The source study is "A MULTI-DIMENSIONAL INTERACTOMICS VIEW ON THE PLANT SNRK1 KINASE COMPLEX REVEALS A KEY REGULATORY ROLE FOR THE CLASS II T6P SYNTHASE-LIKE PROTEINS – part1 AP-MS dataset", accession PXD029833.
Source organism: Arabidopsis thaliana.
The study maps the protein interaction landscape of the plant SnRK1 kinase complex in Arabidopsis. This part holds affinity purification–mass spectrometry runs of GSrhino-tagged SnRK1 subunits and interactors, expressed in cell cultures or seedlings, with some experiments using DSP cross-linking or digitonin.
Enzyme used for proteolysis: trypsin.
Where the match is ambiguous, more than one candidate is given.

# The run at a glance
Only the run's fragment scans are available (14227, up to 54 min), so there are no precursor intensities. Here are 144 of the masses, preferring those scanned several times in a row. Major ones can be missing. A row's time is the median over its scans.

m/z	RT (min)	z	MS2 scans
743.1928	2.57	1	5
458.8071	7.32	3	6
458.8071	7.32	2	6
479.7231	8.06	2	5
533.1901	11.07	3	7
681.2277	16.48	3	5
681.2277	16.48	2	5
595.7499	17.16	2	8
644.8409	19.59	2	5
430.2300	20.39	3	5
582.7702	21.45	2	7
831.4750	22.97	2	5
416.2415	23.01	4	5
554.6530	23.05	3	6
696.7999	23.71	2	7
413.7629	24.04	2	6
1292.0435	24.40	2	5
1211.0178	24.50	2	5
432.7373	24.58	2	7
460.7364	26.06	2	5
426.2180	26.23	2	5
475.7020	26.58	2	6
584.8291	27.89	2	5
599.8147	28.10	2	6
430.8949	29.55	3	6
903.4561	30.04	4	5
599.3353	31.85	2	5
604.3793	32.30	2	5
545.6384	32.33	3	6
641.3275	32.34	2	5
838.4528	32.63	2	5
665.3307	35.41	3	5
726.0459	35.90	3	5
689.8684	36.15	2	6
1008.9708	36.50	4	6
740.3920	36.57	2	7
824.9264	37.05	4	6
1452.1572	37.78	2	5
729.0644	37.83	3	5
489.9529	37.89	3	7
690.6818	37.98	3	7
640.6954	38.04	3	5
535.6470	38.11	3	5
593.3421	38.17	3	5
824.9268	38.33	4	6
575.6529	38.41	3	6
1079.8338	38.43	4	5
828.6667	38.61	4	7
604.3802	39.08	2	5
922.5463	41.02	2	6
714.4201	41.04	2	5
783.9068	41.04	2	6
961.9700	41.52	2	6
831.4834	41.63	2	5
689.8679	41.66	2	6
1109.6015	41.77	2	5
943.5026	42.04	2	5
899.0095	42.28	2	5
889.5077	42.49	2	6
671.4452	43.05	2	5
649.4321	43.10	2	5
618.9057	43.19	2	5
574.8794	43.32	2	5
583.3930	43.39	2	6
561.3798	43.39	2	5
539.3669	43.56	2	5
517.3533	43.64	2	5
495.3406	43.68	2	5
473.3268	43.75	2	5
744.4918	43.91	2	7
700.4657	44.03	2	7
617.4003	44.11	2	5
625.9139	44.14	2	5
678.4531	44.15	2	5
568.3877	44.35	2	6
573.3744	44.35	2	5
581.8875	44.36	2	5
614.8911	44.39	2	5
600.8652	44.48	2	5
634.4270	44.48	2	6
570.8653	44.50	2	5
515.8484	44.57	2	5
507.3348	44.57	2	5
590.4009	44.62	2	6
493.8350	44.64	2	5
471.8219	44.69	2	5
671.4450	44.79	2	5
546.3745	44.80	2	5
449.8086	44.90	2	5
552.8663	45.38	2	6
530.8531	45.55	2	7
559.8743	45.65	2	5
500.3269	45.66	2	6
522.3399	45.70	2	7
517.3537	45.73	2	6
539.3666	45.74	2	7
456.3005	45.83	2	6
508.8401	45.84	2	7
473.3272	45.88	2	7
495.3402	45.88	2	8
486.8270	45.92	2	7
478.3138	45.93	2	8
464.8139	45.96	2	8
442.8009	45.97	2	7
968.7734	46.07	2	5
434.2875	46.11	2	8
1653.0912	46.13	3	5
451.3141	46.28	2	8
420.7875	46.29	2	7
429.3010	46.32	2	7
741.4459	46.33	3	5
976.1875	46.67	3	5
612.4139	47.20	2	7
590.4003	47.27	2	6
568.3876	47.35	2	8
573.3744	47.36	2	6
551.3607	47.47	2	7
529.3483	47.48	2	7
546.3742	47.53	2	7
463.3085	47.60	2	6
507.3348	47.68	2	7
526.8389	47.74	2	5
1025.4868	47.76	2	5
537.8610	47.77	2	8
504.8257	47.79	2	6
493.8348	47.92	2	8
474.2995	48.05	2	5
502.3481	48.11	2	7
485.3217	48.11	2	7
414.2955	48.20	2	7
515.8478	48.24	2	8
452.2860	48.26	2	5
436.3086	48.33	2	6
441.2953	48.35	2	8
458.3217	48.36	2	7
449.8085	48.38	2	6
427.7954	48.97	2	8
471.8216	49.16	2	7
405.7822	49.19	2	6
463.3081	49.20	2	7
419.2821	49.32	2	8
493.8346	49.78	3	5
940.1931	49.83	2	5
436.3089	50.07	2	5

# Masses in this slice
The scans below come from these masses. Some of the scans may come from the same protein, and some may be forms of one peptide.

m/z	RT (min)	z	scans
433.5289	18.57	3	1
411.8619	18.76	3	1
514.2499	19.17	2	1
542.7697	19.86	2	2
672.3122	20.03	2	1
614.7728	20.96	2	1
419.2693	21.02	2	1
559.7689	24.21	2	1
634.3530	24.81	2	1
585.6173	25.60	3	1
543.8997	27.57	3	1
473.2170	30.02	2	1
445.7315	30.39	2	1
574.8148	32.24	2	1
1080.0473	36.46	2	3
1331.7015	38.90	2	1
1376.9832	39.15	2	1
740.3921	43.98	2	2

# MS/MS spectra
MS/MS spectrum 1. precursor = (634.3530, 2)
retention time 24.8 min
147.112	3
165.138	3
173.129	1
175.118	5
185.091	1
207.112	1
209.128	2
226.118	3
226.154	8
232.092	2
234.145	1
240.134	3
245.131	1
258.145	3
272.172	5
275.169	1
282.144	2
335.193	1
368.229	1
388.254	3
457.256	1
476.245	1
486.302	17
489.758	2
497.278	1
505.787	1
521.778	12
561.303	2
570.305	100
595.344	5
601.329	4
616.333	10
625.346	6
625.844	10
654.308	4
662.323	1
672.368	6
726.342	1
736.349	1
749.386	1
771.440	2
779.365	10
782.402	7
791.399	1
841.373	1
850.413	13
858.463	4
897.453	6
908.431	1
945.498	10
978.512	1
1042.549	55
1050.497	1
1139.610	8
Top hit: KPPSSVADTPLR
Reliability: near certain
Protein: Similarity to transcription regulator (Q9FK48)
Matched peaks: {"175.118": "y_1+", "185.091": "internal-PS", "209.128": "b_2-NH3+", "226.154": "b_2+", "240.134": "internal-SVA-H2O", "258.145": "internal-SVA", "282.144": "internal-PPS", "368.229": "y_3-NH3+", "486.302": "y_4+", "521.778": "y_10++", "561.303": "y_11-H2O++", "570.305": "y_11++", "601.329": "y_5+", "625.346": "parent-H2O++", "625.844": "parent-NH3++", "672.368": "y_6+", "771.440": "y_7+", "782.402": "b_8+", "858.463": "y_8+", "945.498": "y_9+", "1042.549": "y_10+", "1139.610": "y_11+"}

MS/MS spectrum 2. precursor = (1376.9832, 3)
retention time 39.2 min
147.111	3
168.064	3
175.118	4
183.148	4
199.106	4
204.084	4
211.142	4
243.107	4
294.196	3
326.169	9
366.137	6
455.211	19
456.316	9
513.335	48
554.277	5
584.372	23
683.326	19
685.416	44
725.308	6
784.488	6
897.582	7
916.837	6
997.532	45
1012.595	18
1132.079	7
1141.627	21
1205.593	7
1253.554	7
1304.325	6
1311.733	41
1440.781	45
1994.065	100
Top hit: NQDDFDEFSDVDELYSTLPLDEVEGLEDLVTAGPLVK via the M+2 peak
Reliability: very likely
Protein: Similarity to transcription regulator (Q9FK48)
Matched peaks: {"147.111": "y_1+", "183.148": "internal-LP-CO", "211.142": "internal-LP", "243.107": "b_2+", "326.169": "internal-PLD", "455.211": "internal-PLDE", "456.316": "y_4+", "513.335": "y_5+", "554.277": "internal-PLDEV", "584.372": "y_6+", "685.416": "y_7+", "784.488": "y_8+", "997.532": "y_19++", "1012.595": "y_10+", "1141.627": "y_11+", "1311.733": "y_13+", "1440.781": "y_14+", "1994.065": "y_19+"}

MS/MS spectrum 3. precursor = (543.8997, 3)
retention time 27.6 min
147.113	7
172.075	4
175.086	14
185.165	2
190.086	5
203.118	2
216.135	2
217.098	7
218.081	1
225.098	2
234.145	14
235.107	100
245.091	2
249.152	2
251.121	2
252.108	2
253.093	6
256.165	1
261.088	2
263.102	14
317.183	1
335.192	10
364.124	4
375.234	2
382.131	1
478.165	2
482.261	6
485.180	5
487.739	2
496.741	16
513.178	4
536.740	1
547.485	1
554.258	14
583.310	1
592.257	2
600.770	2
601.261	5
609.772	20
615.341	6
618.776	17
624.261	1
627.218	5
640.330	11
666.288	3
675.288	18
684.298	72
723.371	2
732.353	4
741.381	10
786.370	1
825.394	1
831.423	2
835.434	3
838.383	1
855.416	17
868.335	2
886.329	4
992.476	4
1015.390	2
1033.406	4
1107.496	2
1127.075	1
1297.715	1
Top hit: DFMEDHNTGTFTSK
Reliability: near certain
Protein: Nucleic acid-binding protein (MGN6.19, F4JXC2)
Matched peaks: {"147.113": "y_1+", "216.135": "y_2-H2O+", "225.098": "internal-DH-CO", "234.145": "y_2+", "235.107": "a_2+", "245.091": "b_2-H2O+", "252.108": "internal-HN", "253.093": "internal-DH", "261.088": "internal-ME", "263.102": "b_2+", "317.183": "y_3-H2O+", "335.192": "y_3+", "482.261": "y_4+", "487.739": "y_9-H2O++", "496.741": "y_9++", "513.178": "internal-MEDH", "554.258": "y_10++", "583.310": "y_5+", "609.772": "y_11-H2O++", "618.776": "y_11++", "640.330": "y_6+", "675.288": "y_12-H2O++", "684.298": "y_12++", "723.371": "y_7-H2O+", "741.381": "y_7+", "838.383": "y_8-NH3+", "855.416": "y_8+", "992.476": "y_9+", "1107.496": "y_10+"}

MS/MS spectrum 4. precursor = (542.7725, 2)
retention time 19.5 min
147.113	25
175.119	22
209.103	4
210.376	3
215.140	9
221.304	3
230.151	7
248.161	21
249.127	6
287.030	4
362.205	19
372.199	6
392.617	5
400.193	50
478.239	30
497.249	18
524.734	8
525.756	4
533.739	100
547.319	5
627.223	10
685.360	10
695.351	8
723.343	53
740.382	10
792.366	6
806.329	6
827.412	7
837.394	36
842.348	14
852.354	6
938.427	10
Top hit: RDGAPPENTK
Reliability: near certain
Protein: Nucleic acid-binding protein (MGN6.19, F4JXC2)
Matched peaks: {"147.113": "y_1+", "230.151": "y_2-H2O+", "248.161": "y_2+", "249.127": "b_5++", "362.205": "y_3+", "372.199": "a_4+", "400.193": "b_4+", "497.249": "b_5+", "685.360": "y_6+", "695.351": "a_7+", "723.343": "b_7+", "837.394": "b_8+", "938.427": "b_9+"}

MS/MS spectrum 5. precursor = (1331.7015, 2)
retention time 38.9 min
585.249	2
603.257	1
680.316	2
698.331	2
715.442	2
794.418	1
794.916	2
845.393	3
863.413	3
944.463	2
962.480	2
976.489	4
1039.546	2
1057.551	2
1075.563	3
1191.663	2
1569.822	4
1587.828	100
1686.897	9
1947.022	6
Top hit: LDDGTTLFLVPPSDFLTDVLQVTR
Reliability: very likely
Protein: Flowering time control protein FPA (FPA, Q8LPQ9)
Matched peaks: {"585.249": "b_6-H2O+", "603.257": "b_6+", "698.331": "b_7-H2O+", "715.442": "y_6+", "794.418": "y_14++", "794.916": "y_14++ 13C", "845.393": "b_8-H2O+", "863.413": "b_8+", "976.489": "b_9+", "1057.551": "b_10-H2O+", "1075.563": "b_10+", "1191.663": "y_10+", "1569.822": "y_14-H2O+", "1587.828": "y_14+", "1686.897": "y_15+", "1947.022": "y_17+"}

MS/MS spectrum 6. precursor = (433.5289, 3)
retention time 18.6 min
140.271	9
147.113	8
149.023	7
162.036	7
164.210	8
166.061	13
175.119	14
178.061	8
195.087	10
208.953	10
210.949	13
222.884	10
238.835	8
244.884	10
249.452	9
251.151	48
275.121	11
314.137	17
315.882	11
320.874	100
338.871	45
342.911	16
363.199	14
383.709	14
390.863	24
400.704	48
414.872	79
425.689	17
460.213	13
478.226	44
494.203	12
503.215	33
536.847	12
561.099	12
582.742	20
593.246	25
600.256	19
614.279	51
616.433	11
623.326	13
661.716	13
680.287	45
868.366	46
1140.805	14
Top hit: VGHHSTSDDSTR
Reliability: near certain
Protein: 2-oxoisovalerate dehydrogenase subunit alpha 2, mitochondrial (At5g09300, Q84JL2)
Matched peaks: {"175.119": "y_1+", "363.199": "y_3+", "460.213": "y_4-H2O+", "478.226": "y_4+", "503.215": "y_9++", "600.256": "y_11++", "680.287": "y_6+", "868.366": "y_8+"}

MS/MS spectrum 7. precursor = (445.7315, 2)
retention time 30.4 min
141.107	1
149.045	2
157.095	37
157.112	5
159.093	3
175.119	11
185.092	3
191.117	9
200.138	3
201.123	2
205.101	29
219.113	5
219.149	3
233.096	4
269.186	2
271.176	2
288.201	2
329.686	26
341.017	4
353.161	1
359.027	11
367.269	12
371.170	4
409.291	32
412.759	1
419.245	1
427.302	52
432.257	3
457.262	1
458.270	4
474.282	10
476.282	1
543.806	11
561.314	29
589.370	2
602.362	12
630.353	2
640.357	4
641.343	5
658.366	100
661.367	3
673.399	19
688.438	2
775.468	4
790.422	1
Top hit: TMPSWIR
Reliability: near certain
Protein: DEAD-box ATP-dependent RNA helicase 53, mitochondrial (RH53, Q9LUW5) (or a close relative)
Matched peaks: {"159.093": "imm(W)", "175.119": "y_1+", "185.092": "internal-PS", "205.101": "a_2+", "233.096": "b_2+", "271.176": "y_2-NH3+", "288.201": "y_2+", "329.686": "y_5++", "353.161": "internal-PSW-H2O", "371.170": "internal-PSW", "474.282": "y_3+", "561.314": "y_4+", "640.357": "y_5-H2O+", "641.343": "y_5-NH3+", "658.366": "y_5+"}

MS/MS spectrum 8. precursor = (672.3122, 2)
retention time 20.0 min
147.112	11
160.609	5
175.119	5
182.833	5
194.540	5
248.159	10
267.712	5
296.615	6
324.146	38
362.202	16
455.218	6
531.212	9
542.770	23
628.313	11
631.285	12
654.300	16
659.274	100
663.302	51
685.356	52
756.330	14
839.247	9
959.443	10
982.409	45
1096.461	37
Compared with scan 4, the neutral mass is about 259.08 Da heavier. Recurring here: scan 4's y_1+, y_2+, y_3+ and y_6+. Shifted by that mass: that scan's b_4+ to 659.274 (b_7+ here), b_5+ to 756.330 (b_8+ here), b_7+ to 982.409 (b_10+ here), b_8+ to 1096.461 (b_11+ here).
Top hit: GSDRDGAPPENTK
Reliability: near certain
Protein: Nucleic acid-binding protein (MGN6.19, F4JXC2)
Matched peaks: {"147.112": "y_1+", "248.159": "y_2+", "362.202": "y_3+", "531.212": "b_5+", "542.770": "y_10++", "659.274": "b_7+", "663.302": "parent-H2O++", "685.356": "y_6+", "756.330": "b_8+", "982.409": "b_10+", "1096.461": "b_11+"}

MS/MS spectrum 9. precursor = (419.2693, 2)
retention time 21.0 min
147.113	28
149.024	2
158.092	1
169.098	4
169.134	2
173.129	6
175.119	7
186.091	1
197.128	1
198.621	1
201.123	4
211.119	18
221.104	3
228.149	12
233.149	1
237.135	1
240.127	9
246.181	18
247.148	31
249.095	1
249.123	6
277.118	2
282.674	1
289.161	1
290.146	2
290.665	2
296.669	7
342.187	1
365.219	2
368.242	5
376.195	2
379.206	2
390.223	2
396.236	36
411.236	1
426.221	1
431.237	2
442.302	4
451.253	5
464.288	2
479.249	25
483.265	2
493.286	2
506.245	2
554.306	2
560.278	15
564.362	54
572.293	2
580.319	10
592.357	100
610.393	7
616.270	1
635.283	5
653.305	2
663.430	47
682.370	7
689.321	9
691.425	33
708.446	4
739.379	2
Top hit: ARPAPVVK
Reliability: near certain
Protein: Transcription initiation factor TFIID subunit 10 (TAF10, O04173)
Matched peaks: {"147.113": "y_1+", "169.098": "internal-PA", "169.134": "internal-PV-CO", "197.128": "internal-PV", "198.621": "b_4++", "211.119": "b_2-NH3+", "246.181": "y_2+", "247.148": "b_5++", "365.219": "internal-PAPV", "368.242": "a_4+", "379.206": "b_4-NH3+", "396.236": "b_4+", "442.302": "y_4+", "464.288": "internal-PAPVV", "493.286": "b_5+", "564.362": "a_6+", "592.357": "b_6+", "610.393": "y_6+", "663.430": "a_7+", "691.425": "b_7+"}

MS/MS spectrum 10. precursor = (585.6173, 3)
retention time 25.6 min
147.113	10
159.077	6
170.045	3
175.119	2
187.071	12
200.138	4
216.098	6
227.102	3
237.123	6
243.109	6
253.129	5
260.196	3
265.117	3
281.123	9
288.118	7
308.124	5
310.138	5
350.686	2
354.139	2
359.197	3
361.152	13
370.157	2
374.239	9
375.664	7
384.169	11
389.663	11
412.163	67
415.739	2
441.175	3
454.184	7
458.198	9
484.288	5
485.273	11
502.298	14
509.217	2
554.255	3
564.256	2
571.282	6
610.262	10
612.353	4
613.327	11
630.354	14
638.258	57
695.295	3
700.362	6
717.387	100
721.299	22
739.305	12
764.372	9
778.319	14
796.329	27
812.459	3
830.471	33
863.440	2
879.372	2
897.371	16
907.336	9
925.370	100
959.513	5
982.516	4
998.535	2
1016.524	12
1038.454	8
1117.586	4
Top hit: HE[+14.0157]MPETGELSQQNIK
Reliability: very likely
Protein: Zinc finger CCCH domain-containing protein 4 (At1g07360, Q9LNV5) (or a close relative)
Matched peaks: {"147.113": "y_1+", "159.077": "internal-TG", "187.071": "internal-GE", "216.098": "internal-SQ", "227.102": "internal-PE", "243.109": "internal-QN", "253.129": "a_2+", "260.196": "y_2+", "281.123": "b_2+", "288.118": "internal-ETG", "350.686": "y_6-NH3++", "359.197": "y_6++", "361.152": "b_6-H2O++", "370.157": "b_6++", "374.239": "y_3+", "384.169": "a_3+", "389.663": "b_7-H2O++", "412.163": "b_3+", "415.739": "y_7++", "454.184": "b_8-H2O++", "458.198": "internal-SQQN", "484.288": "y_4-H2O+", "485.273": "y_4-NH3+", "502.298": "y_4+", "509.217": "b_4+", "610.262": "a_5+", "613.327": "y_5-NH3+", "630.354": "y_5+", "638.258": "b_5+", "700.362": "y_6-NH3+", "717.387": "y_6+", "721.299": "b_6-H2O+", "739.305": "b_6+", "778.319": "b_7-H2O+", "796.329": "b_7+", "812.459": "y_7-H2O+", "830.471": "y_7+", "897.371": "a_8+", "925.370": "b_8+", "959.513": "y_8+", "1038.454": "b_9+", "1117.586": "y_10+"}

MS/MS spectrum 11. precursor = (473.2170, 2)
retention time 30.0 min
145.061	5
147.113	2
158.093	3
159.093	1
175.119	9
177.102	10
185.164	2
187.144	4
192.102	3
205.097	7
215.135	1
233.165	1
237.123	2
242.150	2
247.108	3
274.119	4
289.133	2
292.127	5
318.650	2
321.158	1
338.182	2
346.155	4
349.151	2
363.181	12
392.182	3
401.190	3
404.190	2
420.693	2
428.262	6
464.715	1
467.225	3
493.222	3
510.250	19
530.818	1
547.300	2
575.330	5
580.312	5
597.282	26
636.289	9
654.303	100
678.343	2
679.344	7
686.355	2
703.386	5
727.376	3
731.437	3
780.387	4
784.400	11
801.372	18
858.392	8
Top hit: SGFGSFGMR
Reliability: near certain
Protein: DEAD-box ATP-dependent RNA helicase 53, mitochondrial (RH53, Q9LUW5)
Matched peaks: {"145.061": "b_2+", "158.093": "y_1-NH3+", "175.119": "y_1+", "177.102": "internal-GF-CO", "205.097": "internal-GF", "274.119": "b_3-H2O+", "289.133": "y_2-NH3+", "292.127": "b_3+", "318.650": "y_6-H2O++", "321.158": "a_4+", "346.155": "y_3-NH3+", "349.151": "b_4+", "363.181": "y_3+", "392.182": "y_7-H2O++", "401.190": "y_7++", "420.693": "y_8-H2O++", "493.222": "y_4-NH3+", "510.250": "y_4+", "597.282": "y_5+", "636.289": "y_6-H2O+", "654.303": "y_6+", "801.372": "y_7+", "858.392": "y_8+"}

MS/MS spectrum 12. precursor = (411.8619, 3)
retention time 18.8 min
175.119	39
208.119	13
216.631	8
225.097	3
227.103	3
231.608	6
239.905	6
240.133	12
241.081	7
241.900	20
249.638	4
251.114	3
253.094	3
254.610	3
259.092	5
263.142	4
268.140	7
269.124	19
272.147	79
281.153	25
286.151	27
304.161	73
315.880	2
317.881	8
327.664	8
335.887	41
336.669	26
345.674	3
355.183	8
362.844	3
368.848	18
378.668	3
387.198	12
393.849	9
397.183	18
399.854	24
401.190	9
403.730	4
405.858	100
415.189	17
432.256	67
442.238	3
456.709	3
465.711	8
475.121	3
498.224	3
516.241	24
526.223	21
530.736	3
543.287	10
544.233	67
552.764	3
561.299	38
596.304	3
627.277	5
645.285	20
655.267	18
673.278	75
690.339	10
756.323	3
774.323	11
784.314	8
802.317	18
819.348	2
Top hit: EREEEEKER
Reliability: near certain
Protein: Nucleic acid-binding protein (MGN6.19, F4JXC2)
Matched peaks: {"175.119": "y_1+", "208.119": "y_3-NH3++", "216.631": "y_3++", "241.081": "internal-EE-H2O", "259.092": "internal-EE", "268.140": "b_2-H2O+", "269.124": "b_2-NH3+", "272.147": "y_4-H2O++", "281.153": "y_4++", "286.151": "b_2+", "304.161": "y_2+", "336.669": "y_5-H2O++", "345.674": "y_5++", "368.848": "y_8+++", "387.198": "a_3+", "397.183": "b_3-H2O+", "401.190": "y_6-H2O++", "405.858": "parent-H2O+++", "415.189": "b_3+", "432.256": "y_3+", "456.709": "b_7-H2O++", "465.711": "b_7++", "516.241": "a_4+", "526.223": "b_4-H2O+", "543.287": "y_4-H2O+", "544.233": "b_4+", "552.764": "y_8++", "561.299": "y_4+", "645.285": "a_5+", "655.267": "b_5-H2O+", "673.278": "b_5+", "690.339": "y_5+", "774.323": "a_6+", "784.314": "b_6-H2O+", "802.317": "b_6+"}

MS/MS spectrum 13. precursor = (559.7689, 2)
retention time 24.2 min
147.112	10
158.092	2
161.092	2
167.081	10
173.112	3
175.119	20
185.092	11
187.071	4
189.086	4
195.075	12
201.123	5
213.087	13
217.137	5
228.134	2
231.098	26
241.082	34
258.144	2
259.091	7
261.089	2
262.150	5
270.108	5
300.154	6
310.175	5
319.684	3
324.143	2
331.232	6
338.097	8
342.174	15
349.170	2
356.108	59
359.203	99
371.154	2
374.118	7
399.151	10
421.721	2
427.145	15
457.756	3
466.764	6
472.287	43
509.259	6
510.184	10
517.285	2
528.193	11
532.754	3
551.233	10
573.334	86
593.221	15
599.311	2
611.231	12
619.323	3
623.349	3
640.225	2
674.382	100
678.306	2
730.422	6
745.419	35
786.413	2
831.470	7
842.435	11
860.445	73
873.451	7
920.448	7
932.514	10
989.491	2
Top hit: EEDATTLPSR
Reliability: near certain
Protein: Similarity to transcription regulator (Q9FK48)
Matched peaks: {"158.092": "y_1-NH3+", "167.081": "internal-PS-H2O", "175.119": "y_1+", "185.092": "internal-PS", "187.071": "internal-DA", "231.098": "a_2+", "241.082": "b_2-H2O+", "259.091": "b_2+", "262.150": "y_2+", "342.174": "y_3-NH3+", "356.108": "b_3-H2O+", "359.203": "y_3+", "374.118": "b_3+", "421.721": "y_8-H2O++", "427.145": "b_4-H2O+", "472.287": "y_4+", "528.193": "b_5-H2O+", "573.334": "y_5+", "674.382": "y_6+", "745.419": "y_7+", "842.435": "y_8-H2O+", "860.445": "y_8+", "989.491": "y_9+"}

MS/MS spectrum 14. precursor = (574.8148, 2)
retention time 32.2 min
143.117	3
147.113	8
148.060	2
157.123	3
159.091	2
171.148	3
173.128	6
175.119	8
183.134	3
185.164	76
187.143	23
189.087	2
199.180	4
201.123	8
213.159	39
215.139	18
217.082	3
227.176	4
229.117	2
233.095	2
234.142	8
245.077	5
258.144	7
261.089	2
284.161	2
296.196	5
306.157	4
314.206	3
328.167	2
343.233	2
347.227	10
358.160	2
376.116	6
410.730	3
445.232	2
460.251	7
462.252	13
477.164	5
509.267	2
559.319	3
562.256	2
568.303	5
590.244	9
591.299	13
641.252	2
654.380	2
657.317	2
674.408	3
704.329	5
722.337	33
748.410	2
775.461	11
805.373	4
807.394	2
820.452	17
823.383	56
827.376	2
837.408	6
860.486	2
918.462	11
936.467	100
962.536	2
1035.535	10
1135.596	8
Top hit: LVLTMEDLSK
Reliability: near certain
Protein: Transcription initiation factor TFIID subunit 10 (TAF10, O04173)
Matched peaks: {"147.113": "y_1+", "173.128": "internal-LS-CO", "185.164": "a_2+", "187.143": "internal-LT-CO", "201.123": "internal-LS", "213.159": "b_2+", "215.139": "internal-LT", "217.082": "internal-ED-CO", "229.117": "internal-DL", "233.095": "internal-TM", "234.142": "y_2+", "245.077": "internal-ED", "261.089": "internal-ME", "296.196": "internal-VLT-H2O", "314.206": "internal-VLT", "347.227": "y_3+", "358.160": "internal-EDL", "376.116": "internal-MED", "445.232": "y_4-NH3+", "462.252": "y_4+", "477.164": "internal-TMED", "509.267": "y_9-H2O++", "591.299": "y_5+", "704.329": "y_6-H2O+", "722.337": "y_6+", "805.373": "y_7-H2O+", "823.383": "y_7+", "918.462": "y_8-H2O+", "936.467": "y_8+", "1035.535": "y_9+"}

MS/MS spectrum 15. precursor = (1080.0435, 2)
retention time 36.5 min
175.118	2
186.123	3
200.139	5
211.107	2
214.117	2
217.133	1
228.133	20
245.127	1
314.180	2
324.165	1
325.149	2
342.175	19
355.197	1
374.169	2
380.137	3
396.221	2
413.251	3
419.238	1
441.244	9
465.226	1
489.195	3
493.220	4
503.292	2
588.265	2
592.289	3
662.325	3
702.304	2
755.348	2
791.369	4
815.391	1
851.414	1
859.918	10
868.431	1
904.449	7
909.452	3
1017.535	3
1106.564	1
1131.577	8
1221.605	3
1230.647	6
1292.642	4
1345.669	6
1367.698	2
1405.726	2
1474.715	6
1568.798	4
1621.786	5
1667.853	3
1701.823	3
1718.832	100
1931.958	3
Top hit: NLNVPFEDVNILENEMLR
Reliability: near certain
Protein: Monothiol glutaredoxin-S14, chloroplastic (GRXS14, Q84Y95)
Matched peaks: {"175.118": "y_1+", "186.123": "internal-NV-CO", "200.139": "a_2+", "211.107": "b_2-NH3+", "214.117": "internal-NV", "217.133": "internal-PF-CO", "228.133": "b_2+", "245.127": "internal-PF", "314.180": "a_3+", "324.165": "b_3-H2O+", "325.149": "b_3-NH3+", "342.175": "b_3+", "374.169": "internal-PFE", "413.251": "a_4+", "419.238": "y_3+", "441.244": "b_4+", "489.195": "internal-PFED", "588.265": "internal-PFEDV", "662.325": "y_5+", "702.304": "internal-PFEDVN", "791.369": "y_6+", "851.414": "y_14-NH3++", "859.918": "y_14++", "904.449": "y_7+", "909.452": "y_15++", "1017.535": "y_8+", "1131.577": "y_9+", "1230.647": "y_10+", "1345.669": "y_11+", "1474.715": "y_12+", "1621.786": "y_13+", "1701.823": "y_14-NH3+", "1718.832": "y_14+", "1931.958": "y_16+"}

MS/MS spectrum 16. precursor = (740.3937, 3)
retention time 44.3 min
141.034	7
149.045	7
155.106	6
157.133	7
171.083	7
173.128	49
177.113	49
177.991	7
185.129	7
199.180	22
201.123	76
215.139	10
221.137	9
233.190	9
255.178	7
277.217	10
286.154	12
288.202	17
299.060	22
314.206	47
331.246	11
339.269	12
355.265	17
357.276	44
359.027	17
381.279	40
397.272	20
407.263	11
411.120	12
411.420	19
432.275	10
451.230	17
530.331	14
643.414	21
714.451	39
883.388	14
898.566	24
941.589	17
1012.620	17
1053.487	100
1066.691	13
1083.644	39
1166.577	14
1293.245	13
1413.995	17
Top hit: no peptide assigned

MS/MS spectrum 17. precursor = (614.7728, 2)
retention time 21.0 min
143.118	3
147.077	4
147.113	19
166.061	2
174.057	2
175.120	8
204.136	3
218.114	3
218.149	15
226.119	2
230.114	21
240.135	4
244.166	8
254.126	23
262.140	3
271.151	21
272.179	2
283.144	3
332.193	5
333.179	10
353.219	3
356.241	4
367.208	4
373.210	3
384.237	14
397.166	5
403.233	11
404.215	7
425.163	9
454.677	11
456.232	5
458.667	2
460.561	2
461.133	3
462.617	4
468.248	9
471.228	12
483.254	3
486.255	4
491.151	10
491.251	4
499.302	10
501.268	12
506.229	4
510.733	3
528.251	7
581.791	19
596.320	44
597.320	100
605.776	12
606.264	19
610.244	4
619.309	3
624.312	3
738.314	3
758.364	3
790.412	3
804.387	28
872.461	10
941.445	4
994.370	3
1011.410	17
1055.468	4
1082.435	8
Top hit: [+42.0106]-MNHGQQSGEAK
Reliability: near certain
Protein: Transcription initiation factor TFIID subunit 10 (TAF10, O04173)
Matched peaks: {"147.113": "y_1+", "174.057": "b_1+", "218.149": "y_2+", "397.166": "a_3+", "404.215": "y_4+", "425.163": "b_3+", "471.228": "y_9++", "491.251": "y_5+", "528.251": "y_10++", "605.776": "parent-H2O++", "606.264": "parent-NH3++", "610.244": "b_5+", "619.309": "y_6+", "804.387": "y_8+", "941.445": "y_9+", "994.370": "b_9-NH3+", "1011.410": "b_9+", "1082.435": "b_10+"}

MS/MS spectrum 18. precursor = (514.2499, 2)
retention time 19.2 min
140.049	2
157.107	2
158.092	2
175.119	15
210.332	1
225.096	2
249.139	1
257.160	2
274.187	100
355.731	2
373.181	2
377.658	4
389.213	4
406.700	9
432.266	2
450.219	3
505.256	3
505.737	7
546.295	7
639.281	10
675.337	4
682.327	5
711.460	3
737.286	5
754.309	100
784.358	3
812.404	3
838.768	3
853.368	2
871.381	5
Top hit: RHETDDVR
Reliability: near certain
Protein: Pre-mRNA-splicing factor 38 (PRP38, Q8LB54)
Matched peaks: {"157.107": "y_1-H2O+", "158.092": "y_1-NH3+", "175.119": "y_1+", "257.160": "y_2-NH3+", "274.187": "y_2+", "377.658": "b_6++", "389.213": "y_3+", "505.737": "parent-NH3++", "639.281": "b_5+", "737.286": "b_6-NH3+", "754.309": "b_6+", "853.368": "b_7+", "871.381": "y_7+"}

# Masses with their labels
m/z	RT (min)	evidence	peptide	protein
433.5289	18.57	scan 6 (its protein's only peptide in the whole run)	VGHHSTSDDSTR	At5g09300 (rests on one peptide)
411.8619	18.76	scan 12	EREEEEKER	MGN6.19
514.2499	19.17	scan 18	RHETDDVR	PRP38
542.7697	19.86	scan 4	RDGAPPENTK	MGN6.19
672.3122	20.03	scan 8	GSDRDGAPPENTK	MGN6.19
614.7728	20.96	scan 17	[+42.0106]-MNHGQQSGEAK	TAF10
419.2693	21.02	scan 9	ARPAPVVK	TAF10
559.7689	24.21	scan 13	EEDATTLPSR	Similarity to transcription regulator (Q9FK48)
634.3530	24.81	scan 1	KPPSSVADTPLR	Similarity to transcription regulator (Q9FK48)
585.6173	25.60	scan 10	HE[+14.0157]MPETGELSQQNIK	At1g07360 (or a close relative)
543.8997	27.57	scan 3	DFMEDHNTGTFTSK	MGN6.19
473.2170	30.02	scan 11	SGFGSFGMR	RH53
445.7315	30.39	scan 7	TMPSWIR	RH53 (or a close relative)
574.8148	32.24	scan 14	LVLTMEDLSK	TAF10
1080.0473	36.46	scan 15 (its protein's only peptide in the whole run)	NLNVPFEDVNILENEMLR	GRXS14 (rests on one peptide)
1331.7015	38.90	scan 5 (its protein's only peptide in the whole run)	LDDGTTLFLVPPSDFLTDVLQVTR	FPA (rests on one peptide)
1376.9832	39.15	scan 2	NQDDFDEFSDVDELYSTLPLDEVEGLEDLVTAGPLVK via the M+2 peak	Similarity to transcription regulator (Q9FK48)
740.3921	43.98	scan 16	unknown	-

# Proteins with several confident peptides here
- Scans 1, 2 and 13: 3 peptides of Similarity to transcription regulator (Q9FK48). These scans cover residues 216-252 and 358-379 of its 889 residues.
- Scans 3, 4, 8 and 12: 4 peptides of Nucleic acid-binding protein (MGN6.19, F4JXC2). These scans cover residues 2-14, 139-147 and 234-247 of its 351 residues.
- Scans 7 and 11: 2 peptides of DEAD-box ATP-dependent RNA helicase 53, mitochondrial (RH53, Q9LUW5). These scans cover residues 290-296 and 544-552 of its 616 residues. 1 of the peptides could also come from a close relative.
- Scans 9, 14 and 17: 3 peptides of Transcription initiation factor TFIID subunit 10 (TAF10, O04173). These scans cover residues 1-11, 78-85 and 95-104 of its 134 residues.